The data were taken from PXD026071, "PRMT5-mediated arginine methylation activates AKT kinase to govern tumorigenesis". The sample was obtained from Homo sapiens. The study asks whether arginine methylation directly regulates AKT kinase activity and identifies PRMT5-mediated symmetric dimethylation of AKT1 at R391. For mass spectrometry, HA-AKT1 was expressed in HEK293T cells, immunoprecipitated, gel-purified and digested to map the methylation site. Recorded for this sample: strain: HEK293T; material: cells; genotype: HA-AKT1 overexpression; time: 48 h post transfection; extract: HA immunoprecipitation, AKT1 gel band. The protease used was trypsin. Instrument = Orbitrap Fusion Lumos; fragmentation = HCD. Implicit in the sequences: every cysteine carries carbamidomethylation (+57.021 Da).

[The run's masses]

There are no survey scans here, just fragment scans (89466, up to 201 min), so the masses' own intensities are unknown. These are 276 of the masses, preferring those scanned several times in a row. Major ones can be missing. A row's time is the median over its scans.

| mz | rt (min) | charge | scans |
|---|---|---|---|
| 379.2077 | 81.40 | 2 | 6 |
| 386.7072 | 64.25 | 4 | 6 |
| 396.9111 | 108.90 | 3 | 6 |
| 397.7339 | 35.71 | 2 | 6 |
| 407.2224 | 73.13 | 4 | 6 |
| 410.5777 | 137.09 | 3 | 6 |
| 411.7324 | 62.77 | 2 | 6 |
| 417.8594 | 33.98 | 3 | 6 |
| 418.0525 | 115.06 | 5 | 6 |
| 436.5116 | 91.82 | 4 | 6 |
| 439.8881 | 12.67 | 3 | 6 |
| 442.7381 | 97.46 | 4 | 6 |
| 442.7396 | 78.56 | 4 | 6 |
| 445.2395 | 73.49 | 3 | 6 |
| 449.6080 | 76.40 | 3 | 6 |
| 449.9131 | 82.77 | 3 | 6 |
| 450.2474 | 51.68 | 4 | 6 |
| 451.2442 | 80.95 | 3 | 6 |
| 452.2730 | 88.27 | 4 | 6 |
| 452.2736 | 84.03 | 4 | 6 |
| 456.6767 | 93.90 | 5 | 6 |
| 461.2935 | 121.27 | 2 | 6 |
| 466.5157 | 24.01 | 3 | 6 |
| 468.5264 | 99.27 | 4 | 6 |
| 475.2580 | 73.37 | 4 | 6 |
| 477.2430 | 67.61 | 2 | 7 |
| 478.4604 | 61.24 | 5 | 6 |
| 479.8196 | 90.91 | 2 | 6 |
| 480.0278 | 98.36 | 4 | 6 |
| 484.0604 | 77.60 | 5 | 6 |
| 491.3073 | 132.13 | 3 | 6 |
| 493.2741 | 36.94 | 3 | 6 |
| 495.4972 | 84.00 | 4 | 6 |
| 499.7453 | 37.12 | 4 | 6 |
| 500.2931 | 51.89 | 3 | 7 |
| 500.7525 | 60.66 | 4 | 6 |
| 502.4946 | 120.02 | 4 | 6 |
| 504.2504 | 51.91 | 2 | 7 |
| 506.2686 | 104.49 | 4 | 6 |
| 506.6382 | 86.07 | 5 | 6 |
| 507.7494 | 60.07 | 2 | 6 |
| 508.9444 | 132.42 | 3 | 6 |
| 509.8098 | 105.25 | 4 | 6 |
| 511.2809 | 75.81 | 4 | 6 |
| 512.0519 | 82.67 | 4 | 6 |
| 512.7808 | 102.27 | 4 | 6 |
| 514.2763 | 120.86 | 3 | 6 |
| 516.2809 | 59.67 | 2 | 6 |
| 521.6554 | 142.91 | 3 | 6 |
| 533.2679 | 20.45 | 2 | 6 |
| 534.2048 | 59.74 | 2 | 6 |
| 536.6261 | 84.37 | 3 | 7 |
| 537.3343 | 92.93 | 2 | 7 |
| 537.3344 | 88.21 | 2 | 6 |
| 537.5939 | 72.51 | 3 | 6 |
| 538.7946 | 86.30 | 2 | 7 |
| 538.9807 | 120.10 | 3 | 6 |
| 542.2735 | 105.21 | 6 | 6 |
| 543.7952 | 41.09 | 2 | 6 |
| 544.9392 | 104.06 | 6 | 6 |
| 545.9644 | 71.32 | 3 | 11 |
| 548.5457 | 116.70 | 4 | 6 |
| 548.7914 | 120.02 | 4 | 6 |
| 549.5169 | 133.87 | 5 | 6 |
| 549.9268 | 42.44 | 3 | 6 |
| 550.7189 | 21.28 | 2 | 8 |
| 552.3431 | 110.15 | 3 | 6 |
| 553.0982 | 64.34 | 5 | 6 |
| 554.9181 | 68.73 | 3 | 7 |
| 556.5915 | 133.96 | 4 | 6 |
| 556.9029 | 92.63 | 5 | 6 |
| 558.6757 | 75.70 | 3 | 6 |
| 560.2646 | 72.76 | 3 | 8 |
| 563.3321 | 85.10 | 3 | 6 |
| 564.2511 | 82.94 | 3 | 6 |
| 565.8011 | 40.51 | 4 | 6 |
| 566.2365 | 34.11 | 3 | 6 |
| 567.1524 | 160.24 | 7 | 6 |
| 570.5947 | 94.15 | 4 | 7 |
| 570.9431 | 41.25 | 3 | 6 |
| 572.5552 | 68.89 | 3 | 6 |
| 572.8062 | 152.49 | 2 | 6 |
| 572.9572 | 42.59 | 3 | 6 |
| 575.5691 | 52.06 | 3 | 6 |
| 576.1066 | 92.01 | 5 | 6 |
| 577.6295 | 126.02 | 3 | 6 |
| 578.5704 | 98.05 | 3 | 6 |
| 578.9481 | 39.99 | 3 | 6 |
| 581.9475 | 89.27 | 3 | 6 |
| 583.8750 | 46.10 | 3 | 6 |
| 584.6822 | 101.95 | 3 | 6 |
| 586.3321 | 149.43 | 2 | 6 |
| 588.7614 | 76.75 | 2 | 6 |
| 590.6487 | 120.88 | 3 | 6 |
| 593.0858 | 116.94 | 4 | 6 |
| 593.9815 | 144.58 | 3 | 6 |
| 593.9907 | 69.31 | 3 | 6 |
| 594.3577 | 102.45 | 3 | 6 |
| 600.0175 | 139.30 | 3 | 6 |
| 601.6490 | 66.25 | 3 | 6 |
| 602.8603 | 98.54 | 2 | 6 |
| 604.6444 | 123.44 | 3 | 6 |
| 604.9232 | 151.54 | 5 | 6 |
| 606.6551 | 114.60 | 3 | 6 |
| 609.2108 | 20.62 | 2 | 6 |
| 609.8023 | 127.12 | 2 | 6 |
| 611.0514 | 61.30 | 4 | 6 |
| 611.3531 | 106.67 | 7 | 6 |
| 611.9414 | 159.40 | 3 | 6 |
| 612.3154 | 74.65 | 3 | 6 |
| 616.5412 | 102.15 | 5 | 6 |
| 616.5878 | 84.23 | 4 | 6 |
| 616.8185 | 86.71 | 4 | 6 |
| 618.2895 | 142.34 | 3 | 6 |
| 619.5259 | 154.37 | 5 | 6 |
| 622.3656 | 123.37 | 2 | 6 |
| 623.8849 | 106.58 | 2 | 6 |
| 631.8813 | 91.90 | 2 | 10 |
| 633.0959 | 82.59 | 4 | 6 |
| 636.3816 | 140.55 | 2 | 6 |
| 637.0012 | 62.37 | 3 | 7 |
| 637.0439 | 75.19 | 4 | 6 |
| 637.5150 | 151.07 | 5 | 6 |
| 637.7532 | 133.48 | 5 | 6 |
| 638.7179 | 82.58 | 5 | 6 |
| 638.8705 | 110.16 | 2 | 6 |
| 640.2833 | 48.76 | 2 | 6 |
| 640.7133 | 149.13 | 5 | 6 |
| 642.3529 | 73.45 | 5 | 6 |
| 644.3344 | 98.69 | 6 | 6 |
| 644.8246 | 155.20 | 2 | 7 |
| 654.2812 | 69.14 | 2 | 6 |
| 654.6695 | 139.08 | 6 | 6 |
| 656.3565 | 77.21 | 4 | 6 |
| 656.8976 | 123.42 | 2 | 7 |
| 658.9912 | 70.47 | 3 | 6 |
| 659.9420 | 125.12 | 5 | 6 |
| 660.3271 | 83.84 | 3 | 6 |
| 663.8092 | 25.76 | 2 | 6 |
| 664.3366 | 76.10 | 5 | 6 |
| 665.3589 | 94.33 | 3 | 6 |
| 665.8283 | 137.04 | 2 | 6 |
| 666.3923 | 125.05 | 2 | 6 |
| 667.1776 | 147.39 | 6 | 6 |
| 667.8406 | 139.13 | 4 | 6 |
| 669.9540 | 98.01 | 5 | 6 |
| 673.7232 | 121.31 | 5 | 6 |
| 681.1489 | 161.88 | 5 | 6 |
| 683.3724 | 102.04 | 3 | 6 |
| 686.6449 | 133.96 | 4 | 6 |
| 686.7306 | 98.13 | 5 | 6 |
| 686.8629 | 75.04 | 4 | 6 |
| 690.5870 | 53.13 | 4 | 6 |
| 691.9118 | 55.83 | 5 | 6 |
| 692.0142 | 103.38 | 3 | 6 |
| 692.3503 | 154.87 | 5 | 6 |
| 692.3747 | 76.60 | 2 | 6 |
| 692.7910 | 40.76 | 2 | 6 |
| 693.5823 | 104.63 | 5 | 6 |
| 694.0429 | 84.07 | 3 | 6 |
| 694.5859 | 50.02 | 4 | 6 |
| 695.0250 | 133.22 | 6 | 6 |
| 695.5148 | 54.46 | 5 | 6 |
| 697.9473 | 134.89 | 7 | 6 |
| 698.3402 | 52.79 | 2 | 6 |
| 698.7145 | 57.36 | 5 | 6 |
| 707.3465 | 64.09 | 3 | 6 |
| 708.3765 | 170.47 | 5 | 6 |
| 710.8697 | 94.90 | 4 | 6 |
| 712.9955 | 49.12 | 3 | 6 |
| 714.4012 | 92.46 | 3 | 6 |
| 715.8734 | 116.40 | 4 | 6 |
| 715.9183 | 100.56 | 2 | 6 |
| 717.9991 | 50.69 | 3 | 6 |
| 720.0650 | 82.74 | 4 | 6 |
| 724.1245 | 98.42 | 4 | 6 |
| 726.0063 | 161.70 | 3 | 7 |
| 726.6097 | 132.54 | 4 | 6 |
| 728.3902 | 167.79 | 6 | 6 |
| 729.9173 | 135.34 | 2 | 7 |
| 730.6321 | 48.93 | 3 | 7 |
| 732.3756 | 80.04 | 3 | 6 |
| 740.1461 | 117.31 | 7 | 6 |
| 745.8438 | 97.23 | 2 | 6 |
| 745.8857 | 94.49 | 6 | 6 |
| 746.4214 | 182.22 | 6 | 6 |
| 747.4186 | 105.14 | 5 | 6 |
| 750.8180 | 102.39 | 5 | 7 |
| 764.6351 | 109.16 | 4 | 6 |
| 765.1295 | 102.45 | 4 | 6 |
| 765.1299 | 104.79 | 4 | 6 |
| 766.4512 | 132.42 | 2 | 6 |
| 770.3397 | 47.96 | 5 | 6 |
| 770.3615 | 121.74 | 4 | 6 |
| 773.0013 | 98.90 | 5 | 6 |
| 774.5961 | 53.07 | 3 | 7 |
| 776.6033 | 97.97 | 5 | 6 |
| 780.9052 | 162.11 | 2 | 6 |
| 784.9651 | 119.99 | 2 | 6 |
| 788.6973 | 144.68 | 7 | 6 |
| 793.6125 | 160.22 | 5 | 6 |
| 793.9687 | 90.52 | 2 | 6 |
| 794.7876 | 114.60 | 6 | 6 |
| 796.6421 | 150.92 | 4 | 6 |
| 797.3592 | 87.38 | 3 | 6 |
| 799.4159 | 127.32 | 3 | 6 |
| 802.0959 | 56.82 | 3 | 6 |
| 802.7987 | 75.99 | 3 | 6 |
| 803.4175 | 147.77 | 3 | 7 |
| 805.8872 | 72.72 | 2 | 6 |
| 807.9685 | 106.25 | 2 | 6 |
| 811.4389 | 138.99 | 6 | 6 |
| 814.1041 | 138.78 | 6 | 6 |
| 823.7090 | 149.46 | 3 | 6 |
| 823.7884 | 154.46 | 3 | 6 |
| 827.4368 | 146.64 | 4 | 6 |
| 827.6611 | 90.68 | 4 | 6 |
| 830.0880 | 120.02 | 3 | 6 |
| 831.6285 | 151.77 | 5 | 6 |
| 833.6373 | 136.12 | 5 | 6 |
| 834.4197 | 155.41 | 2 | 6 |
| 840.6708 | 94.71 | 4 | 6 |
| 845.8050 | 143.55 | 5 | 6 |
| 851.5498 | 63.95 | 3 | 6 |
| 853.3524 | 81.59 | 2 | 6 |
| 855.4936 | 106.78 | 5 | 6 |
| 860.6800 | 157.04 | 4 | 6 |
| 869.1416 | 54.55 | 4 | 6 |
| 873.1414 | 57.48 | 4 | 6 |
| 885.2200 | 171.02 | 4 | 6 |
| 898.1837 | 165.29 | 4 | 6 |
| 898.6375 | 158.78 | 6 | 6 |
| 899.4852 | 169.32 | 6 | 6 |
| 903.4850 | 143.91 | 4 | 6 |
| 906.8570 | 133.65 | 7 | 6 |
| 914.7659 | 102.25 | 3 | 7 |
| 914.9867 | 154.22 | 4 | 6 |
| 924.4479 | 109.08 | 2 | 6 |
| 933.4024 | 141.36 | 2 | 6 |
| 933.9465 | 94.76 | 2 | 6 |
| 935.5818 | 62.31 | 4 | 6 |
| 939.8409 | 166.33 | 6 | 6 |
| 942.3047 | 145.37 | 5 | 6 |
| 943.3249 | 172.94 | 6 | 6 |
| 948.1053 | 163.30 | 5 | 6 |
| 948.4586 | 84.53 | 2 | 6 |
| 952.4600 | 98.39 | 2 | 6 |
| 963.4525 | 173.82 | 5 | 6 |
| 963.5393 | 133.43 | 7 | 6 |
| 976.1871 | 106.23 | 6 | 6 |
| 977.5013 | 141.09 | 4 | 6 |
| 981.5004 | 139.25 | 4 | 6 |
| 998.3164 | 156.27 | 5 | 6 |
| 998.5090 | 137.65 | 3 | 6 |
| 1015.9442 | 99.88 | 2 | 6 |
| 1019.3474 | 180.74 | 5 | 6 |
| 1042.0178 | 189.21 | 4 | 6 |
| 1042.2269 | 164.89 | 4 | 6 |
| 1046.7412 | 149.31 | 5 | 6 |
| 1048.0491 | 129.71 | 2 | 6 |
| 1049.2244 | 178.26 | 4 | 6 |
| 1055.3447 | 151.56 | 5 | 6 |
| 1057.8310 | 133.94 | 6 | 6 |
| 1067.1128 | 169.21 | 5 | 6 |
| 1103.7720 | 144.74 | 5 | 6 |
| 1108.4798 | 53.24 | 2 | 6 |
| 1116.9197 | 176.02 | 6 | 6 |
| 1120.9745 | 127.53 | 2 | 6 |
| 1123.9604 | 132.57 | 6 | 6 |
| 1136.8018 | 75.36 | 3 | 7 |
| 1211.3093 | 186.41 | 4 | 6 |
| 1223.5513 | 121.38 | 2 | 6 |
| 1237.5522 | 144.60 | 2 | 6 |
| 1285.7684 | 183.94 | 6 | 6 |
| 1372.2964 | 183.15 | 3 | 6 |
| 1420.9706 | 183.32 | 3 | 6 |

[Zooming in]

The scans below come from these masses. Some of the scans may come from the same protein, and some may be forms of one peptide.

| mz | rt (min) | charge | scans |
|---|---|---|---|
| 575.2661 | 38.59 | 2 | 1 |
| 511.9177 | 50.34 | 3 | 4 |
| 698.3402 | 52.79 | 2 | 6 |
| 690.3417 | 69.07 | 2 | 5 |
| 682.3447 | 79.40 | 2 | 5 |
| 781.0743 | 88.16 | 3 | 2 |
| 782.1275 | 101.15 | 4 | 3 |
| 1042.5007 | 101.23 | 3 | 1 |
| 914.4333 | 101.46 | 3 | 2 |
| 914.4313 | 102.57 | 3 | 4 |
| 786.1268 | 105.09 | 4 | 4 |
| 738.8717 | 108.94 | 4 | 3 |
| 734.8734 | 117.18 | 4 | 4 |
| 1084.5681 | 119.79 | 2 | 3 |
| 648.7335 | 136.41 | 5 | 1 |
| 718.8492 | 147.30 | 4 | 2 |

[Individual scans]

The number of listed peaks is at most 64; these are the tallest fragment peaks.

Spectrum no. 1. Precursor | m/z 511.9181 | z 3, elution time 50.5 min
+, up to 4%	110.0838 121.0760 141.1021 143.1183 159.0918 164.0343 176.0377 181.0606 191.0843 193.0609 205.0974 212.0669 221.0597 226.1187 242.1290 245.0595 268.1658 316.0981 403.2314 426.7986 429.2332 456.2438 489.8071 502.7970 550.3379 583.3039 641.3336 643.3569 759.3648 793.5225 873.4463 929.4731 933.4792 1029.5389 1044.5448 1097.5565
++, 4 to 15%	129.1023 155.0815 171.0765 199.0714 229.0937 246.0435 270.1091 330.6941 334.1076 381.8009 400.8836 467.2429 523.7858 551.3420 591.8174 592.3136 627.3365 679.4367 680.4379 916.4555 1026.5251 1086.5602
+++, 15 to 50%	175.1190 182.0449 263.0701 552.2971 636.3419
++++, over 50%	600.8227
Ion assignments: y1 +R (175.12), y3 +LD (403.23), y5²⁺ +TR (330.69), y8 +GSE (933.48), y8²⁺ (467.24), y9²⁺ +L (523.79), y10²⁺ +G (552.30), y11²⁺ +P (600.82), y11³⁺ (400.88), y12²⁺ +A (636.34), b2 +DM[Oxidation] (263.07), b3 +A (334.11), y5-NH3 (643.36), y8-NH3 (916.46), y9-NH3 (1029.54), y10-NH3 (1086.56), y11-H2O²⁺ (591.82), y11-NH3²⁺ (592.31), y12-H2O²⁺ (627.34), b2-CH4SO (199.07), b2-H2O (245.06), b3-CH4SO (270.11), b3-H2O (316.10), internal PG (155.08), internal APG (226.12), internal PGL (268.17)
ID: DM[Oxidation]APGLGSETRLDR
Reliability: 99%
Source protein: GATOR2 complex protein WDR24 (WDR24, Q96S15)

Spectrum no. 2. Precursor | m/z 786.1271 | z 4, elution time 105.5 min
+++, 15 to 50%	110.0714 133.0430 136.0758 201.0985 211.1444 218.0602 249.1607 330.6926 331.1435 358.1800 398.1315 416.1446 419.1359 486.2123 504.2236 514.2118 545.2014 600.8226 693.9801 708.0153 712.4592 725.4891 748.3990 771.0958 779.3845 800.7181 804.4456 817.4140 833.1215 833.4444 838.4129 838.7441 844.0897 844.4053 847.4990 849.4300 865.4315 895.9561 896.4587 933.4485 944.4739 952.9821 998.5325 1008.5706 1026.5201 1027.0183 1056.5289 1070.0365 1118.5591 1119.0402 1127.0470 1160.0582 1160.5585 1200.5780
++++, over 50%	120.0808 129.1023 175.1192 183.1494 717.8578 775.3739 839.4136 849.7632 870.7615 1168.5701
Compared with scan 1, the neutral mass is about 1607.75 Da heavier. Recurring here: that scan's y1, y5²⁺ and y11²⁺.
Ion assignments: y1 +R (175.12), y5²⁺ (330.69), y11²⁺ (600.82), y13²⁺ +M[Dioxidation]A (717.86), y14²⁺ +D (775.37), y15²⁺ +K (839.41), y16²⁺ +L (895.96), y17²⁺ +N (952.98), y18²⁺ +F (1026.52), y19²⁺ +S (1070.04), y20²⁺ +N (1127.05), y21²⁺ +M[Oxidation] (1200.58), y21³⁺ (800.72), y22³⁺ +L (838.41), y23³⁺ +P (870.76), b5 (419.14), y17-NH3²⁺ (944.47), y20-NH3²⁺ (1118.56), y21-CH4SO²⁺ (1168.57), b6-H2O (514.21), internal CGL (331.14), internal PLM[Oxidation] (358.18), immonium F (120.08), immonium C(cam) (133.04), y22³⁺ 13C (838.74), y16²⁺ 13C (896.46), y18²⁺ 13C (1027.02)
ID: GGSCGLPLM[Oxidation]NSFNLKDM[Dioxidation]APGLGSETRLDR
Reliability: 85%
Alternatives: something else [15%]
Source protein: GATOR2 complex protein WDR24 (WDR24, Q96S15)

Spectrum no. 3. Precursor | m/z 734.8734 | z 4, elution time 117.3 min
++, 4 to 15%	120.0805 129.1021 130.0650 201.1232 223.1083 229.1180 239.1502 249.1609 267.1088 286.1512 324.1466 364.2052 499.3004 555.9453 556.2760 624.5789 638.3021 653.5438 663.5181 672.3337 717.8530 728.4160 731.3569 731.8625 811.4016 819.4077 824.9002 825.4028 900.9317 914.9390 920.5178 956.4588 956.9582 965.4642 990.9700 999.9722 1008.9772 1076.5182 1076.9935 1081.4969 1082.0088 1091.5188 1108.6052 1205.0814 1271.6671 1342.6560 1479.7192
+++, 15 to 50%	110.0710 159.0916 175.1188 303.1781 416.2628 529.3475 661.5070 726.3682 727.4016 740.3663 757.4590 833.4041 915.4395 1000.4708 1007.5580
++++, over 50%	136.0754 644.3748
Ion assignments: y1 +R (175.12), y2 +Q (303.18), y3 +L (416.26), y4 +L (529.35), y5 +D (644.37), y6 +I (757.46), y7 +Y (920.52), y8 +S (1007.56), y9 +T (1108.61), y10 +Y (1271.67), b4 (499.30), b6²⁺ +ID (364.21), b11 (1342.66), b12 +H (1479.72), b12²⁺ (740.37), b13²⁺ +W (833.40), b13³⁺ (555.95), b14²⁺ +Y (914.94), b15²⁺ +T (965.46), b16²⁺ +S (1008.98), b2-NH3 (239.15), b2-NH3²⁺ (120.08), b12-H2O²⁺ (731.36), b13-NH3²⁺ (824.90), b15-H2O²⁺ (956.46), b15-NH3²⁺ (956.96), b16-H2O²⁺ (999.97), b16-NH3²⁺ (1000.47), b17-H2O²⁺ (1081.50), b17-NH3²⁺ (1082.01), internal DI-CO (201.12), internal DI (229.12), internal EH (267.11), internal HW (324.15), immonium H (110.07), immonium Y (136.08), immonium W (159.09), b13³⁺ 13C (556.28), b12-H2O²⁺ 13C (731.86), b13-NH3²⁺ 13C (825.40), b14²⁺ 13C (915.44)
ID: VRKDIDEQTQEHWYTSYIDLLQR
Reliability: 99%
Source protein: GATOR2 complex protein WDR24 (WDR24, Q96S15)

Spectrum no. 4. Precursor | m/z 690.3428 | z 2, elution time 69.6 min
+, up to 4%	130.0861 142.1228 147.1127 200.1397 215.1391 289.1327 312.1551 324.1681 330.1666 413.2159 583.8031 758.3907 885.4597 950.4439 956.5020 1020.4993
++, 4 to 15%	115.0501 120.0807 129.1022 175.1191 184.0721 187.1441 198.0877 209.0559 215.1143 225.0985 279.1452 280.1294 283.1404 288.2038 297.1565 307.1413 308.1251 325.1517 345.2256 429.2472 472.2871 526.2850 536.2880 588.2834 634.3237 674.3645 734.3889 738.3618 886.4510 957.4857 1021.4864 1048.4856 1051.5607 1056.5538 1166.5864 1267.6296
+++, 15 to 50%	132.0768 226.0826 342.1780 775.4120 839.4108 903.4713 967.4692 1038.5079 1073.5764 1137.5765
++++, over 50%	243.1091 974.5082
Ion assignments: y1 +R (175.12), y2 +L (288.20), y4 +TM[Oxidation] (536.29), y5 +W[Oxidation] (738.36), y6 +T (839.41), y7 +Q (967.47), y8 +A (1038.51), y9 +V (1137.58), b2 +NQ (243.11), b3 +V (342.18), b4 +A (413.22), y4-CH4SO (472.29), y5-CH4SO (674.36), y6-CH4SO (775.41), y7-CH4SO (903.47), y7-NH3 (950.44), y8-CH4SO (974.51), y8-H2O (1020.50), y8-NH3 (1021.49), y9-CH4SO (1073.58), b2-H2O (225.10), b2-NH3 (226.08), b3-H2O (324.17), b3-NH3 (325.15), a2 (215.11)
ID: NQVAQTW[Oxidation]TM[Oxidation]LR
Reliability: 90%
Source protein: GATOR2 complex protein WDR24 (WDR24, Q96S15)

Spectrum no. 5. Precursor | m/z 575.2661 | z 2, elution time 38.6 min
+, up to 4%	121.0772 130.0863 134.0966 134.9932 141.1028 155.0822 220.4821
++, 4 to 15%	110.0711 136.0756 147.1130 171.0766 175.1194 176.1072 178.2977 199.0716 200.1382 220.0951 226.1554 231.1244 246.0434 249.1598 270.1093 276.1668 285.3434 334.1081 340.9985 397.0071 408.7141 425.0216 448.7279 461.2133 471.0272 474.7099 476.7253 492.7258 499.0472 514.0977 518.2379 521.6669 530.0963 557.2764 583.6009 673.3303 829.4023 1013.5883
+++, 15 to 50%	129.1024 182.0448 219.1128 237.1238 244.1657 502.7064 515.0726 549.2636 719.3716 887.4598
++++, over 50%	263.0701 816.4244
Compared with scan 1, the neutral mass is about 384.21 Da lighter. Recurring here: scan 1's b2, b3 and y1. Moved by the same mass, divided by the ion's charge: that scan's y8 to 549.26 (y5 here), y11²⁺ to 408.71 (y8²⁺ here).
Ion assignments: y1 +R (175.12), y2 +T (276.17), y5 +GSE (549.26), y7 +GL (719.37), y8 +P (816.42), y8²⁺ (408.71), y9 +A (887.46), b2 +DM[Oxidation] (263.07), b3 +A (334.11), b2-CH4SO (199.07), b3-CH4SO (270.11)
ID: DM[Oxidation]APGLGSETR
Reliability: 99%
Source protein: GATOR2 complex protein WDR24 (WDR24, Q96S15)

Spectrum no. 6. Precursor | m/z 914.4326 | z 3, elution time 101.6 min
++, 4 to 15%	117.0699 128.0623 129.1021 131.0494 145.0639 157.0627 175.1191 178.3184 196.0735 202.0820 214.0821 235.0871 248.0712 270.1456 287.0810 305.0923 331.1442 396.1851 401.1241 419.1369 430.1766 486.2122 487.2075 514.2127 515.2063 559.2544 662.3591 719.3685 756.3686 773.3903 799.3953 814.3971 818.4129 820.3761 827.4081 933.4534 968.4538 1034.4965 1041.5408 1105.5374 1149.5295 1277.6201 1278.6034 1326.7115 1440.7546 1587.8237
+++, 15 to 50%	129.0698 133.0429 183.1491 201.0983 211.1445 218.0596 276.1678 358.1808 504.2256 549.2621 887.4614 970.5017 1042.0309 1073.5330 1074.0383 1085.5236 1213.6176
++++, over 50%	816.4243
Compared with scan 5, the neutral mass is about 1591.76 Da heavier. Recurring here: that scan's y1, y2, y5, y7, y8 and y9.
Ion assignments: y1 +R (175.12), y2 +T (276.17), y5 +GSE (549.26), y6 +L (662.36), y7 +G (719.37), y8 +P (816.42), y9 +A (887.46), y10 +M[Oxidation] (1034.50), y11 +D (1149.53), y12 +K (1277.62), y20²⁺ (1105.54), b3 +GGS (202.08), b5 +CG (419.14), y8-NH3 (799.40), y10-CH4SO (970.50), y11-CH4SO (1085.52), y12-CH4SO (1213.62), y13-CH4SO (1326.71), y14-CH4SO (1440.75), y15-CH4SO (1587.82), y20-CH4SO²⁺ (1073.53), b5-H2O (401.12), b6-H2O (514.21), internal GSC-H2O (287.08), internal GSC (305.09), internal CGL (331.14), internal PLM[Oxidation] (358.18), internal PLM[Oxidation]NS (559.25), immonium C(cam) (133.04), y20-CH4SO²⁺ 13C (1074.04)
ID: GGSCGLPLM[Oxidation]NSFNLKDM[Oxidation]APGLGSETR
Reliability: 99%
Source protein: GATOR2 complex protein WDR24 (WDR24, Q96S15)

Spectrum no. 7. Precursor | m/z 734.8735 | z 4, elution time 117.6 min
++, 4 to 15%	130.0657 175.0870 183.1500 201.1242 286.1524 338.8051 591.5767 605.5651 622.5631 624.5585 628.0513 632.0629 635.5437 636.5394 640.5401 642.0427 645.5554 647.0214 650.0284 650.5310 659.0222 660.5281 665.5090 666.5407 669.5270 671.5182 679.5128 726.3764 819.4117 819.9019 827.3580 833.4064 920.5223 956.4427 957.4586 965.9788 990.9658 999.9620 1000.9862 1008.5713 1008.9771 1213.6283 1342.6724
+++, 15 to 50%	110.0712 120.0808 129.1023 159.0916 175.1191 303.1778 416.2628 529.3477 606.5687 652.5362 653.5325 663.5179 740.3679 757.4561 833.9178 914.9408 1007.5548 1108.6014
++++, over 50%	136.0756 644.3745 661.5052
Same precursor as scan 3 and at about the same time. The peaks in common include that scan's y2, y3, y4, y5, y6, y7, y8 and y9.
Ion assignments: y1 +R (175.12), y2 +Q (303.18), y3 +L (416.26), y4 +L (529.35), y5 +D (644.37), y6 +I (757.46), y7 +Y (920.52), y8 +S (1007.55), y9 +T (1108.60), b7³⁺ (286.15), b10 +QTQ (1213.63), b11 +E (1342.67), b12²⁺ +H (740.37), b13²⁺ +W (833.41), b14²⁺ +Y (914.94), b16²⁺ +TS (1008.98), b2-NH3²⁺ (120.08), b16-H2O²⁺ (999.96), immonium H (110.07), immonium Y (136.08), immonium W (159.09)
ID: VRKDIDEQTQEHWYTSYIDLLQR
Reliability: 99%
Source protein: GATOR2 complex protein WDR24 (WDR24, Q96S15)

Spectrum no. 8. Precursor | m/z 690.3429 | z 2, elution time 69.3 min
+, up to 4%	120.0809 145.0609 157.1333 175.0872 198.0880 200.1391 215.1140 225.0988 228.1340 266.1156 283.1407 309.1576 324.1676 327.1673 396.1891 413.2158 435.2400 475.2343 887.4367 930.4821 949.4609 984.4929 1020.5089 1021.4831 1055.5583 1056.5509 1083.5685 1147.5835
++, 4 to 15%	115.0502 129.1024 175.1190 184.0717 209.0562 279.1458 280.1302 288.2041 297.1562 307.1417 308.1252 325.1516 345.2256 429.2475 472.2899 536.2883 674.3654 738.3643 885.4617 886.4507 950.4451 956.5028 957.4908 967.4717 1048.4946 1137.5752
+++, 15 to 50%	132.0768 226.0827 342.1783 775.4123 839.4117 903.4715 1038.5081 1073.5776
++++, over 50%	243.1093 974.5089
Same precursor as scan 4 and at about the same time. The peaks in common include scan 4's y1, y2, y4, y5, y6, y7, y8 and y9.
Ion assignments: y1 +R (175.12), y2 +L (288.20), y3 +M[Oxidation] (435.24), y4 +T (536.29), y5 +W[Oxidation] (738.36), y6 +T (839.41), y7 +Q (967.47), y8 +A (1038.51), y9 +V (1137.58), b2 +NQ (243.11), b3 +V (342.18), b4 +A (413.22), y4-CH4SO (472.29), y5-CH4SO (674.37), y6-CH4SO (775.41), y7-CH4SO (903.47), y7-H2O (949.46), y7-NH3 (950.45), y7-H2O²⁺ (475.23), y8-CH4SO (974.51), y8-NH3 (1021.48), y9-CH4SO (1073.58), b2-H2O (225.10), b2-NH3 (226.08), b3-H2O (324.17), b3-NH3 (325.15), b4-NH3 (396.19), a2 (215.11), internal QV-CO (200.14), internal QV (228.13)
ID: NQVAQTW[Oxidation]TM[Oxidation]LR
Reliability: 90%
Source protein: GATOR2 complex protein WDR24 (WDR24, Q96S15)

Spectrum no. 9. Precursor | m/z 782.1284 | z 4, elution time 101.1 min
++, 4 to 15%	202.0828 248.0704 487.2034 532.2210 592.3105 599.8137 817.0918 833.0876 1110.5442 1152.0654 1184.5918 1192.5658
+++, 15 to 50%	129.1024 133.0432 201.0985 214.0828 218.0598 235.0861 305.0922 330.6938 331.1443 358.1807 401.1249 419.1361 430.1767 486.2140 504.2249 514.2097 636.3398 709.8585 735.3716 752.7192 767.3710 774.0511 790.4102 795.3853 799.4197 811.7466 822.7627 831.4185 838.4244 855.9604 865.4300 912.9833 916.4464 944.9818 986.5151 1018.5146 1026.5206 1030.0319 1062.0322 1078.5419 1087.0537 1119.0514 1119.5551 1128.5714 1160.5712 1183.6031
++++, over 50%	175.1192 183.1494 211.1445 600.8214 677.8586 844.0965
Relative to scan 2, this peptide measures about 15.99 Da lighter. Recurring here: scan 2's b5, y1, y5²⁺ and y11²⁺. Moved by the same mass, divided by the ion's charge: that scan's y13²⁺ to 709.86, y14²⁺ to 767.37, y15²⁺ to 831.42, y17²⁺ to 944.98, y18²⁺ to 1018.51.
Ion assignments: y1 +R (175.12), y5²⁺ (330.69), y11²⁺ (600.82), y12²⁺ +A (636.34), y13²⁺ +M[Oxidation] (709.86), y14²⁺ +D (767.37), y15²⁺ +K (831.42), y16³⁺ +L (592.31), y17²⁺ +N (944.98), y18²⁺ +F (1018.51), y19²⁺ +S (1062.03), y20²⁺ +N (1119.05), y21²⁺ +M[Oxidation] (1192.57), y21³⁺ (795.39), y23³⁺ +PL (865.43), b3 +GGS (202.08), b5 +CG (419.14), b6 +L (532.22), y8-NH3 (916.45), y11-NH3 (1183.60), y13-CH4SO²⁺ (677.86), y14-CH4SO²⁺ (735.37), y15-CH4SO²⁺ (799.42), y17-CH4SO²⁺ (912.98), y18-CH4SO²⁺ (986.52), y19-CH4SO²⁺ (1030.03), y20-CH4SO²⁺ (1087.05), y20-NH3²⁺ (1110.54), y21-CH4SO²⁺ (1160.57), b5-H2O (401.12), b6-H2O (514.21), a6 (504.22), internal GSC (305.09), internal CGL (331.14), internal PLM[Oxidation] (358.18), immonium C(cam) (133.04), y20²⁺ 13C (1119.56)
ID: GGSCGLPLM[Oxidation]NSFNLKDM[Oxidation]APGLGSETRLDR
Reliability: 99%
Source protein: GATOR2 complex protein WDR24 (WDR24, Q96S15)

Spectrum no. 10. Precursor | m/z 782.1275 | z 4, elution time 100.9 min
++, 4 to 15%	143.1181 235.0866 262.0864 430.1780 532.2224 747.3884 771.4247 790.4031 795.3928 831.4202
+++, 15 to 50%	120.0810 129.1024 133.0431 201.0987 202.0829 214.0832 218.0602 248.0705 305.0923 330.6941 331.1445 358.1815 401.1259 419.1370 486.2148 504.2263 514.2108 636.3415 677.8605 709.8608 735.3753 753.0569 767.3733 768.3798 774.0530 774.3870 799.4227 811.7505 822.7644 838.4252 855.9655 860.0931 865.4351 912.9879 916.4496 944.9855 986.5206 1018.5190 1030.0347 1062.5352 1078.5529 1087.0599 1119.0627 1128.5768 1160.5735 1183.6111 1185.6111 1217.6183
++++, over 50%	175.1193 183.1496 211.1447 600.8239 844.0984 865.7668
Same precursor as scan 9 and at about the same time. Recurring here: scan 9's y13²⁺, y14²⁺, y15²⁺, y17²⁺, y18²⁺, y20²⁺, y21³⁺ and y23³⁺.
Ion assignments: y1 +R (175.12), y5²⁺ (330.69), y11²⁺ (600.82), y12²⁺ +A (636.34), y13²⁺ +M[Oxidation] (709.86), y14²⁺ +D (767.37), y15²⁺ +K (831.42), y17²⁺ +NL (944.99), y18²⁺ +F (1018.52), y20²⁺ +NS (1119.06), y21³⁺ +M[Oxidation] (795.39), y23³⁺ +PL (865.44), b3 +GGS (202.08), b5 +CG (419.14), b6 +L (532.22), y8-NH3 (916.45), y11-NH3 (1183.61), y13-CH4SO²⁺ (677.86), y14-CH4SO²⁺ (735.38), y15-CH4SO²⁺ (799.42), y17-CH4SO²⁺ (912.99), y18-CH4SO²⁺ (986.52), y20-CH4SO²⁺ (1087.06), b5-H2O (401.13), b6-H2O (514.21), a6 (504.23), internal GSC (305.09), internal CGL (331.14), internal PLM[Oxidation] (358.18), immonium F (120.08), immonium C(cam) (133.04), y23³⁺ 13C (865.77)
ID: GGSCGLPLM[Oxidation]NSFNLKDM[Oxidation]APGLGSETRLDR
Reliability: 99%
Source protein: GATOR2 complex protein WDR24 (WDR24, Q96S15)

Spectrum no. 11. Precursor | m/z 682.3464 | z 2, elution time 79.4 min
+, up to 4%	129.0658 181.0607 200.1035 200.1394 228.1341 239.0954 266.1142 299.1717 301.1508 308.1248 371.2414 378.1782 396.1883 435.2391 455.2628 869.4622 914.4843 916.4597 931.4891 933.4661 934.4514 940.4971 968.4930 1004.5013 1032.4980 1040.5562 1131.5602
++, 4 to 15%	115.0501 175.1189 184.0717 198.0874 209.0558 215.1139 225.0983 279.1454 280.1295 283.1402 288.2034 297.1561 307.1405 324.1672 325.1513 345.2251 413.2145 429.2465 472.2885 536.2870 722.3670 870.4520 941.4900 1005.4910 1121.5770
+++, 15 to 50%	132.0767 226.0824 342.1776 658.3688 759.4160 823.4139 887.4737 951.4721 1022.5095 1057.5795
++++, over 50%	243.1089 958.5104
Compared with scan 4, the neutral mass is about 15.99 Da lighter. The peaks in common include that scan's b2, b3, b4, y1, y2 and y4. Moved by the same mass: that scan's y5 to 722.37, y6 to 823.41, y7 to 951.47, y8 to 1022.51, y9 to 1121.58.
Ion assignments: y1 +R (175.12), y2 +L (288.20), y3 +M[Oxidation] (435.24), y4 +T (536.29), y5 +W (722.37), y6 +T (823.41), y7 +Q (951.47), y8 +A (1022.51), y9 +V (1121.58), b2 +NQ (243.11), b3 +V (342.18), b4 +A (413.21), y3-CH4SO (371.24), y4-CH4SO (472.29), y5-CH4SO (658.37), y6-CH4SO (759.42), y7-CH4SO (887.47), y7-H2O (933.47), y7-NH3 (934.45), y8-CH4SO (958.51), y8-H2O (1004.50), y8-NH3 (1005.49), y9-CH4SO (1057.58), b2-H2O (225.10), b2-NH3 (226.08), b3-H2O (324.17), b3-NH3 (325.15), b4-NH3 (396.19), a2 (215.11), internal AQ (200.10), internal QV-CO (200.14), internal QV (228.13), internal AQT-H2O (283.14), internal QVA (299.17), internal AQT (301.15)
ID: NQVAQTWTM[Oxidation]LR
Reliability: 99%
Source protein: GATOR2 complex protein WDR24 (WDR24, Q96S15)

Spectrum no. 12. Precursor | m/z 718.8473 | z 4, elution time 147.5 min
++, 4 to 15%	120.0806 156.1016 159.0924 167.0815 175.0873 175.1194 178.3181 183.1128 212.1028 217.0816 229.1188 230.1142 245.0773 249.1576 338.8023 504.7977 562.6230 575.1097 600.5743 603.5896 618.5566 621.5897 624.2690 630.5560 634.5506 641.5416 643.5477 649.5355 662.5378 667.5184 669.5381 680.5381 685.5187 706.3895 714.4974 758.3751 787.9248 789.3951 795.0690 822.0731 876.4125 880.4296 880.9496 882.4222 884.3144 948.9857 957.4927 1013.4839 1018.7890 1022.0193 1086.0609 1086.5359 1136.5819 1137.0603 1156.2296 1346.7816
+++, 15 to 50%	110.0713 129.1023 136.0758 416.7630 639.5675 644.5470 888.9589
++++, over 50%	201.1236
Ion assignments: y1 +R (175.12), y6²⁺ (416.76), y11²⁺ (706.39), y12²⁺ +Y (787.92), y13²⁺ +W[Oxidation] (888.96), y14²⁺ +H (957.49), y15²⁺ +E (1022.02), y17²⁺ +TQ (1136.58), b2 +DI (229.12), y14-NH3²⁺ (948.99), a2 (201.12), internal QT-H2O (212.10), internal DE-CO (217.08), internal QT (230.11), internal DE (245.08), immonium H (110.07), immonium F (120.08), immonium Y (136.08), immonium W (159.09)
ID: DIDEQTQEHW[Oxidation]YTSYIDLLQRFR
Reliability: 40%
Alternatives: something else [60%]
Source protein: GATOR2 complex protein WDR24 (WDR24, Q96S15), if the peptide is right

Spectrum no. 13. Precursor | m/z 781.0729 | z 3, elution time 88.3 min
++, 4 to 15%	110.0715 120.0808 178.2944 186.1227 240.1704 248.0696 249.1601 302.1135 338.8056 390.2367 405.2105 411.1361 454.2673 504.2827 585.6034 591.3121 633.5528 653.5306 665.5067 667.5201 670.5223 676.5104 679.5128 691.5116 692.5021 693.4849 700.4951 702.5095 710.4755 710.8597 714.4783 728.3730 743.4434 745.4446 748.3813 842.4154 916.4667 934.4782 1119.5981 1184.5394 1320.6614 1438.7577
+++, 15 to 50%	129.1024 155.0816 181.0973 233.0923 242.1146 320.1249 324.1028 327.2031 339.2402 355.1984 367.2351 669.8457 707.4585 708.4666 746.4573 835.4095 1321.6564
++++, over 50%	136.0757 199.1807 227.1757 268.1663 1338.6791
Ion assignments: y5 (405.21), y6 +V (504.28), y7 +S (591.31), y8 +H (728.37), y9 +N (842.42), y14 (1338.68), y14²⁺ (669.85), b2 +II (227.18), b3 +Y (390.24), y14-H2O (1320.66), y14-NH3 (1321.66), y15-NH3²⁺ (710.86), a2 (199.18), internal SPG (242.11), internal PGL (268.17), internal SPGL (355.20), internal PGLV (367.24), internal YCS (411.14), immonium H (110.07), immonium Y (136.08)
ID: IIYCSPGLVPTANLNHSVGKGGS
Reliability: 90%
Source protein: GATOR2 complex protein WDR24 (WDR24, Q96S15)

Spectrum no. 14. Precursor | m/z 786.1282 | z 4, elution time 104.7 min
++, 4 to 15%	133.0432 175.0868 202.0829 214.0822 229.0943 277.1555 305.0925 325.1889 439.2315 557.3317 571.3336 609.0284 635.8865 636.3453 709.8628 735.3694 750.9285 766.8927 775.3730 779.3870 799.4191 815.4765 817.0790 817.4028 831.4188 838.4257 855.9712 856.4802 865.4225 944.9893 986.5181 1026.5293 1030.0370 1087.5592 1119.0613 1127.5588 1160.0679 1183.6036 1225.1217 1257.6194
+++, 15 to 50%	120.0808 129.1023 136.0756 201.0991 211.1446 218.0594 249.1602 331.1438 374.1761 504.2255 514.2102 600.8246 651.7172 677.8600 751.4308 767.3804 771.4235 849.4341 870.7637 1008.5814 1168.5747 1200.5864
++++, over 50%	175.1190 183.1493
Ion assignments: y1 +R (175.12), y11²⁺ (600.82), y12²⁺ +A (636.35), y13²⁺ +M[Oxidation] (709.86), y14²⁺ +D (767.38), y15²⁺ +K (831.42), y17²⁺ +NL (944.99), y20²⁺ +NSF (1119.06), y21²⁺ +M[Dioxidation] (1200.59), y22³⁺ +L (838.43), y23³⁺ +P (870.76), b3 +GGS (202.08), y6-H2O (771.42), y11-NH3 (1183.60), y13-CH4SO²⁺ (677.86), y21-CH4SO²⁺ (1168.57), b6-H2O (514.21), internal GSC (305.09), internal PGLG (325.19), internal CGL (331.14), internal PLM[Dioxidation] (374.18), immonium F (120.08), immonium C(cam) (133.04)
ID: GGSCGLPLM[Dioxidation]NSFNLKDM[Oxidation]APGLGSETRLDR
Reliability: 40%
Alternatives: something else [60%]
Source protein: GATOR2 complex protein WDR24 (WDR24, Q96S15), if the peptide is right

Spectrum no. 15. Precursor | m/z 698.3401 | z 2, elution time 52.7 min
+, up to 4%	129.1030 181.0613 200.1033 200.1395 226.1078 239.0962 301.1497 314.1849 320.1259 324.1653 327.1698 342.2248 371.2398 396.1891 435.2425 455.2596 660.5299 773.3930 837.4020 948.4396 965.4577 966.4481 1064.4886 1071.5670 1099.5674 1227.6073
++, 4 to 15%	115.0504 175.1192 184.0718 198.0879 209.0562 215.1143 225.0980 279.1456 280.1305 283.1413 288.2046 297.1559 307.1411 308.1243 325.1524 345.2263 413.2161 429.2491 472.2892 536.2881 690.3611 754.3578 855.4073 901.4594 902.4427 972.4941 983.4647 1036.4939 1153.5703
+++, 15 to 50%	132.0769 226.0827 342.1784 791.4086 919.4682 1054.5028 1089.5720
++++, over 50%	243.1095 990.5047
Against scan 8, the neutral mass is about 15.99 Da heavier. Shared peaks include scan 8's b2, b3, b4, y1, y2, y3 and y4. Moved by the same mass: scan 8's y5 to 754.36, y6 to 855.41, y7 to 983.46, y8 to 1054.50, y9 to 1153.57.
Ion assignments: y1 +R (175.12), y2 +L (288.20), y3 +M[Oxidation] (435.24), y4 +T (536.29), y5 +W[Dioxidation] (754.36), y6 +T (855.41), y7 +Q (983.46), y8 +A (1054.50), y9 +V (1153.57), b2 +NQ (243.11), b3 +V (342.18), b4 +A (413.22), y3-CH4SO (371.24), y4-CH4SO (472.29), y5-CH4SO (690.36), y6-CH4SO (791.41), y6-H2O (837.40), y7-CH4SO (919.47), y7-H2O (965.46), y8-CH4SO (990.50), y8-H2O (1036.49), y9-CH4SO (1089.57), b2-H2O (225.10), b2-NH3 (226.08), b3-H2O (324.17), b3-NH3 (325.15), b4-NH3 (396.19), a2 (215.11), a3 (314.18), internal AQ (200.10), internal AQT-H2O (283.14), internal AQT (301.15), internal TW[Dioxidation] (320.13)
ID: NQVAQTW[Dioxidation]TM[Oxidation]LR
Reliability: 90%
Source protein: GATOR2 complex protein WDR24 (WDR24, Q96S15)

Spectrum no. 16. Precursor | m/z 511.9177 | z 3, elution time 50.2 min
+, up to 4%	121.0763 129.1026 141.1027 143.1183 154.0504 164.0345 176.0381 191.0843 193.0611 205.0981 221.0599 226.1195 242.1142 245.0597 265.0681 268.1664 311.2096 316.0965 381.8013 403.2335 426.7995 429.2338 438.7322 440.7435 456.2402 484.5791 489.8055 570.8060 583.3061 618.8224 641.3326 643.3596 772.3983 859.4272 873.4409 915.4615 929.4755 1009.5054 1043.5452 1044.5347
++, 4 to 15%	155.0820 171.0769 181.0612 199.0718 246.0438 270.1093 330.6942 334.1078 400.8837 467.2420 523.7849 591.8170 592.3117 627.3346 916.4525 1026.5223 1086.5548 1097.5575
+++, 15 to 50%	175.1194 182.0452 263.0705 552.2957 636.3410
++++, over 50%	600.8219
Same precursor as scan 1 and at about the same time. Shared peaks include scan 1's y3, y5²⁺, y8²⁺, y9²⁺, y10²⁺, y11²⁺, y11³⁺ and y12²⁺.
Ion assignments: y1 +R (175.12), y3 +LD (403.23), y5²⁺ +TR (330.69), y7²⁺ +SE (438.73), y8²⁺ +G (467.24), y9²⁺ +L (523.78), y10²⁺ +G (552.30), y11²⁺ +P (600.82), y11³⁺ (400.88), y12²⁺ +A (636.34), b2 +DM[Oxidation] (263.07), b3 +A (334.11), y5-NH3 (643.36), y6-NH3 (772.40), y7-NH3 (859.43), y8-H2O (915.46), y8-NH3 (916.45), y10-NH3 (1086.55), y11-H2O²⁺ (591.82), y11-NH3²⁺ (592.31), y12-H2O²⁺ (627.33), b2-CH4SO (199.07), b2-H2O (245.06), b3-CH4SO (270.11), b3-H2O (316.10), internal PG (155.08), internal APG (226.12), internal PGL (268.17)
ID: DM[Oxidation]APGLGSETRLDR
Reliability: 99%
Source protein: GATOR2 complex protein WDR24 (WDR24, Q96S15)

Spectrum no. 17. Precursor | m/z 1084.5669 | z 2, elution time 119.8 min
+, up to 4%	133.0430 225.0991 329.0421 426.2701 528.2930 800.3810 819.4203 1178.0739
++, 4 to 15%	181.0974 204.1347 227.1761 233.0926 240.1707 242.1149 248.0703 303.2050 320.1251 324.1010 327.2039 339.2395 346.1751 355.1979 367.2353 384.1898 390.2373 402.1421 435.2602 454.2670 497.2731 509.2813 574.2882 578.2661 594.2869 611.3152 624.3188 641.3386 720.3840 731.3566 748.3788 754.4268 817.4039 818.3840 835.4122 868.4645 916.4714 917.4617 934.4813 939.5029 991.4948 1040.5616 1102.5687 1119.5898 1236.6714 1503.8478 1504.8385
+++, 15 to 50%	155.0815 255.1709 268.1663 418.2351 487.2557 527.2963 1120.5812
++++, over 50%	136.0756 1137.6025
Ion assignments: y2 +GK (204.13), y3 +V (303.21), y4 +S (390.24), y5 +H (527.30), y6 +N (641.34), y7 +L (754.43), y8 +N (868.46), y9 +A (939.50), y10 +T (1040.56), y11 +P (1137.60), y12 +V (1236.67), y15 +PGL (1503.85), b2 +[Formyl]-II (255.17), b3 +Y (418.24), b4 +C (578.27), y5-H2O (509.28), y6-NH3 (624.32), y11-H2O (1119.59), y11-NH3 (1120.58), a2 (227.18), internal PG (155.08), internal HS (225.10), internal SPG (242.11), internal CS (248.07), internal PGL (268.17), internal YC (324.10), internal SPGL (355.20), internal PGLV (367.24), internal PTAN (384.19), internal CSPG (402.14), internal PTANL (497.27), internal PTANLN (611.32), immonium C(cam) (133.04), immonium Y (136.08), y15 13C (1504.84)
ID: [Formyl]-IIYCSPGLVPTANLNHSVGK
Reliability: 90%
Source protein: GATOR2 complex protein WDR24 (WDR24, Q96S15)

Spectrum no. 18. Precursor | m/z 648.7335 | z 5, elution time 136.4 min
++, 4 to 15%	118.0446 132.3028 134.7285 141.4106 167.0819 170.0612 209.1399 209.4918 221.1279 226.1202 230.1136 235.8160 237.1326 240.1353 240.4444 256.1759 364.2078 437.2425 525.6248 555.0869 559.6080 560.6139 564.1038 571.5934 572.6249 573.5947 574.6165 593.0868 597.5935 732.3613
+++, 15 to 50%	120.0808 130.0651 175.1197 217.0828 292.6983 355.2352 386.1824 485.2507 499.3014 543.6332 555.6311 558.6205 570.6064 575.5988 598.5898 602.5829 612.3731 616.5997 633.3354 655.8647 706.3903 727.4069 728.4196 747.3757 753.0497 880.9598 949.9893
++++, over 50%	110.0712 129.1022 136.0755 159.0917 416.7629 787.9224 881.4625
Compared with scan 3, this peptide measures about 303.17 Da heavier. Shared peaks include scan 3's b4, b6²⁺ and y1.
Ion assignments: y1 +R (175.12), y6²⁺ (416.76), y10²⁺ (655.86), y11²⁺ +T (706.39), y12²⁺ +Y (787.92), y12³⁺ (525.62), y13²⁺ +W (880.96), y14³⁺ +H (633.34), b2 +VR (256.18), b4 +KD (499.30), b6 +ID (727.41), b6²⁺ (364.21), b2-NH3²⁺ (120.08), internal QT (230.11), internal LLQ (355.24), immonium H (110.07), immonium Y (136.08), immonium W (159.09), y13²⁺ 13C (881.46)
ID: VRKDIDEQTQEHWYTSYIDLLQRFR
Reliability: 90%
Source protein: GATOR2 complex protein WDR24 (WDR24, Q96S15)

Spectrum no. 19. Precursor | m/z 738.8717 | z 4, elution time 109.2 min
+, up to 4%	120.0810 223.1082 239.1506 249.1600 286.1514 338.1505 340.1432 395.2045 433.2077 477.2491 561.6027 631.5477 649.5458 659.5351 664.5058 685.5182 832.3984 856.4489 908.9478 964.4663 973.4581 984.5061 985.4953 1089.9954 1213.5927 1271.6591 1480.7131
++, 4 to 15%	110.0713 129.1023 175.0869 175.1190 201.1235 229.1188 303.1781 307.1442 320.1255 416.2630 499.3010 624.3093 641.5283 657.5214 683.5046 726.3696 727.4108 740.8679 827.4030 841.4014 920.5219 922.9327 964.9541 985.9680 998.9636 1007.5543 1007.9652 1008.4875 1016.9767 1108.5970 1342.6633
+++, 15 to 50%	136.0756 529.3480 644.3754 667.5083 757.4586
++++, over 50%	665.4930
Relative to scan 7, this peptide measures about 15.99 Da heavier. The peaks in common include scan 7's y2, y3, y4, y5, y6, y7, y8 and y9. Shifted by that mass, divided by the ion's charge: scan 7's b13²⁺ to 841.40, b14²⁺ to 922.93, b16²⁺ to 1016.98.
Ion assignments: y1 +R (175.12), y2 +Q (303.18), y3 +L (416.26), y4 +L (529.35), y5 +D (644.38), y6 +I (757.46), y7 +Y (920.52), y8 +S (1007.55), y9 +T (1108.60), y10 +Y (1271.66), b4 (499.30), b6 +ID (727.41), b7 +E (856.45), b8 +Q (984.51), b11 +TQE (1342.66), b13²⁺ +HW[Oxidation] (841.40), b14²⁺ +Y (922.93), b15²⁺ +T (973.46), b16²⁺ +S (1016.98), b2-NH3 (239.15), b2-NH3²⁺ (120.08), b13-H2O²⁺ (832.40), b15-NH3²⁺ (964.95), b16-H2O²⁺ (1007.97), b17-NH3²⁺ (1090.00), internal DI-CO (201.12), internal DI (229.12), internal HW[Oxidation] (340.14), immonium H (110.07), immonium Y (136.08)
ID: VRKDIDEQTQEHW[Oxidation]YTSYIDLLQR
Reliability: 70%
Alternatives: something else [30%]
Source protein: GATOR2 complex protein WDR24 (WDR24, Q96S15), if the peptide is right

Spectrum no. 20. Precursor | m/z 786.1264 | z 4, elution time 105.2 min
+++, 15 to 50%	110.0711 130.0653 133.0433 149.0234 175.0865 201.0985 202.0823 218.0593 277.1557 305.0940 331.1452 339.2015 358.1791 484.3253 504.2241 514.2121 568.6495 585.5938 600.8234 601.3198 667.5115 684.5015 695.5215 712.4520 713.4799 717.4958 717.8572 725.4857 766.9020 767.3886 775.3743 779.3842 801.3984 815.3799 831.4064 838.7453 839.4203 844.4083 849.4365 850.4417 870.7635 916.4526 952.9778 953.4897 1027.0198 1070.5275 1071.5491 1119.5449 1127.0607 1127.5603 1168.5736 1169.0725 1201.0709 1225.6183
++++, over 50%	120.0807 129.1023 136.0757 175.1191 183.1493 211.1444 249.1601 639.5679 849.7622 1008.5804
Ion assignments: y1 +R (175.12), y11²⁺ (600.82), y13²⁺ +M[Dioxidation]A (717.86), y14²⁺ +D (775.37), y15²⁺ +K (839.42), y17²⁺ +NL (952.98), y20²⁺ +NSF (1127.06), y23³⁺ +PLM[Oxidation] (870.76), b3 +GGS (202.08), y8-NH3 (916.45), b6-H2O (514.21), internal GSC (305.09), internal CGL (331.15), internal APGL (339.20), internal PLM[Oxidation] (358.18), immonium F (120.08), immonium C(cam) (133.04), y20²⁺ 13C (1127.56)
ID: GGSCGLPLM[Oxidation]NSFNLKDM[Dioxidation]APGLGSETRLDR
Reliability: 40%
Alternatives: something else [60%]
Source protein: GATOR2 complex protein WDR24 (WDR24, Q96S15), if the peptide is right

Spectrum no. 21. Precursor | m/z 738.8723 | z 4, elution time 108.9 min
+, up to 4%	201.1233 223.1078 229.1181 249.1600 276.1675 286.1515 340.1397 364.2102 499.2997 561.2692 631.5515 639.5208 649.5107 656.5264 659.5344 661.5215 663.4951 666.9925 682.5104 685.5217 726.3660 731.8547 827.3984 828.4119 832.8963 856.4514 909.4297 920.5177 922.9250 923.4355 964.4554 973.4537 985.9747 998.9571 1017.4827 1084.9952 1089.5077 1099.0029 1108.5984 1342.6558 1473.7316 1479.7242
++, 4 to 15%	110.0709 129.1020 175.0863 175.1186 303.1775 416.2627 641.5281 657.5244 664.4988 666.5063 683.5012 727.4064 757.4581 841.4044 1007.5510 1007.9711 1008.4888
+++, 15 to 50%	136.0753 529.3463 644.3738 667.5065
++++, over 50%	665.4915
Relative to scan 7, this peptide measures about 16.00 Da heavier. Shared peaks include scan 7's y2, y3, y4, y5, y6, y7, y8 and y9. Shifted by that mass, divided by the ion's charge: scan 7's b13²⁺ to 841.40, b14²⁺ to 922.93.
Ion assignments: y1 +R (175.12), y2 +Q (303.18), y3 +L (416.26), y4 +L (529.35), y5 +D (644.37), y6 +I (757.46), y7 +Y (920.52), y8 +S (1007.55), y9 +T (1108.60), y11 +W[Oxidation]Y (1473.73), b4 (499.30), b6 +ID (727.41), b6²⁺ (364.21), b7 +E (856.45), b7³⁺ (286.15), b11 (1342.66), b12 +H (1479.72), b13²⁺ +W[Oxidation] (841.40), b13³⁺ (561.27), b14²⁺ +Y (922.93), b15²⁺ +T (973.45), b12-NH3²⁺ (731.85), b13-NH3²⁺ (832.90), b15-H2O²⁺ (964.46), b16-H2O²⁺ (1007.97), b17-H2O²⁺ (1089.51), immonium H (110.07), immonium Y (136.08)
ID: VRKDIDEQTQEHW[Oxidation]YTSYIDLLQR
Reliability: 90%
Source protein: GATOR2 complex protein WDR24 (WDR24, Q96S15)

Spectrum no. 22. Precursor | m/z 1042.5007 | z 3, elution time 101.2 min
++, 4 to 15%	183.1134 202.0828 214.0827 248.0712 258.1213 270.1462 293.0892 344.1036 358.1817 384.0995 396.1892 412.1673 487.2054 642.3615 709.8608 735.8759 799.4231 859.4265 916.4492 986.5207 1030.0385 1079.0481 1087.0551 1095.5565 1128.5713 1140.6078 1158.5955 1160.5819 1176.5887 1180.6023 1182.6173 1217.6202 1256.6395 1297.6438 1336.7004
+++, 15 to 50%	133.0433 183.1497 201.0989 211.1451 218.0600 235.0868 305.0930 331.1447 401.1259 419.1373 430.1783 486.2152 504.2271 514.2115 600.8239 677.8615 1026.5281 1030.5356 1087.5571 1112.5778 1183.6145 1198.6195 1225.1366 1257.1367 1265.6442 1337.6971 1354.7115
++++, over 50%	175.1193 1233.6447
Same neutral mass as scan 10, in a different charge state and at about the same time. Shared peaks include that scan's b3, b5, y1, y11²⁺ and y13²⁺.
Ion assignments: y1 +R (175.12), y11²⁺ (600.82), y13²⁺ +M[Oxidation]A (709.86), y23²⁺ (1297.64), b3 +GGS (202.08), b5 +CG (419.14), y7-NH3 (859.43), y8-NH3 (916.45), y11-H2O (1182.62), y11-NH3 (1183.61), y13-CH4SO (1354.71), y13-CH4SO²⁺ (677.86), y23-CH4SO²⁺ (1265.64), b4-H2O (344.10), b5-H2O (401.13), b6-H2O (514.21), internal GSC (305.09), internal CGL (331.14), internal PLM[Oxidation] (358.18), immonium C(cam) (133.04)
ID: GGSCGLPLM[Oxidation]NSFNLKDM[Oxidation]APGLGSETRLDR
Reliability: 60%
Alternatives: something else [40%]
Source protein: GATOR2 complex protein WDR24 (WDR24, Q96S15), if the peptide is right

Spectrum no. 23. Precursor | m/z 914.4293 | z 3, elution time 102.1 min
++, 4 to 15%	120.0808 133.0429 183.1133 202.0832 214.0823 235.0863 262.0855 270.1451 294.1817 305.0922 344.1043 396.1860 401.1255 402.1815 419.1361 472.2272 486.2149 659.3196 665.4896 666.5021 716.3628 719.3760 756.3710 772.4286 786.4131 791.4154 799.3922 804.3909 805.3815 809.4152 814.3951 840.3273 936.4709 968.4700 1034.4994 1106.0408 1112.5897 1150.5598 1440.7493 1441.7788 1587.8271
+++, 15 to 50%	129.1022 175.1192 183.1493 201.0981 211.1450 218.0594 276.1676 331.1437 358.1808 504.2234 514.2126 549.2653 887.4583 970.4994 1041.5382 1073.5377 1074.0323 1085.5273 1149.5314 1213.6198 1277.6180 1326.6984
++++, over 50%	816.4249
Same precursor as scan 6. Recurring here: that scan's y2, y5, y7, y8, y9, y10, y11 and y12.
Ion assignments: y1 +R (175.12), y2 +T (276.17), y5 +GSE (549.27), y7 +GL (719.38), y8 +P (816.42), y9 +A (887.46), y10 +M[Oxidation] (1034.50), y11 +D (1149.53), y12 +K (1277.62), b3 +GGS (202.08), b5 +CG (419.14), y8-NH3 (799.39), y10-CH4SO (970.50), y11-CH4SO (1085.53), y12-CH4SO (1213.62), y14-CH4SO (1440.75), y15-CH4SO (1587.83), b4-H2O (344.10), b5-H2O (401.13), b6-H2O (514.21), internal GSC (305.09), internal CGL (331.14), internal PLM[Oxidation] (358.18), internal PLM[Oxidation]N (472.23), immonium F (120.08), immonium C(cam) (133.04)
ID: GGSCGLPLM[Oxidation]NSFNLKDM[Oxidation]APGLGSETR
Reliability: 90%
Source protein: GATOR2 complex protein WDR24 (WDR24, Q96S15)

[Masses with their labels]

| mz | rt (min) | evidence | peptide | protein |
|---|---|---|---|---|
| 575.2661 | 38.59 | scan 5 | DM[Oxidation]APGLGSETR | WDR24 |
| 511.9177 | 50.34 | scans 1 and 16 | DM[Oxidation]APGLGSETRLDR | WDR24 |
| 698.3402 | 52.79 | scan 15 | NQVAQTW[Dioxidation]TM[Oxidation]LR | WDR24 |
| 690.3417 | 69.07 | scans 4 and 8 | NQVAQTW[Oxidation]TM[Oxidation]LR | WDR24 |
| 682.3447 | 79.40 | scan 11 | NQVAQTWTM[Oxidation]LR | WDR24 |
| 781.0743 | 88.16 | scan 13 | IIYCSPGLVPTANLNHSVGKGGS | WDR24 |
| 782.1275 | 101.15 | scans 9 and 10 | GGSCGLPLM[Oxidation]NSFNLKDM[Oxidation]APGLGSETRLDR | WDR24 |
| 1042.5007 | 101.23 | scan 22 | GGSCGLPLM[Oxidation]NSFNLKDM[Oxidation]APGLGSETRLDR (uncertain) | WDR24, if the peptide is right |
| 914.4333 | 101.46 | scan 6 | GGSCGLPLM[Oxidation]NSFNLKDM[Oxidation]APGLGSETR | WDR24 |
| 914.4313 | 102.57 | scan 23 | GGSCGLPLM[Oxidation]NSFNLKDM[Oxidation]APGLGSETR | WDR24 |
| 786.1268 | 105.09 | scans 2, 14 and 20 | GGSCGLPLM[Oxidation]NSFNLKDM[Dioxidation]APGLGSETRLDR | WDR24 |
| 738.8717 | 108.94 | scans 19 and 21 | VRKDIDEQTQEHW[Oxidation]YTSYIDLLQR | WDR24 |
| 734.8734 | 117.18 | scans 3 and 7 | VRKDIDEQTQEHWYTSYIDLLQR | WDR24 |
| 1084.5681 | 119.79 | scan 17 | [Formyl]-IIYCSPGLVPTANLNHSVGK | WDR24 |
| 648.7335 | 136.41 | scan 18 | VRKDIDEQTQEHWYTSYIDLLQRFR | WDR24 |
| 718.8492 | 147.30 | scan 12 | DIDEQTQEHW[Oxidation]YTSYIDLLQRFR (only a guess) | WDR24, if the peptide is right |

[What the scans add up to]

- Scans 1, 2, 3, 4, 5, 6, 7, 8, 9, 10, 11, 13, 15, 16, 17, 18, 21 and 23: 9 peptides of GATOR2 complex protein WDR24 (WDR24, Q96S15). These scans cover residues 443-502 and 664-688 of its 790 residues. Scans 12, 14, 19, 20 and 22 may belong here too.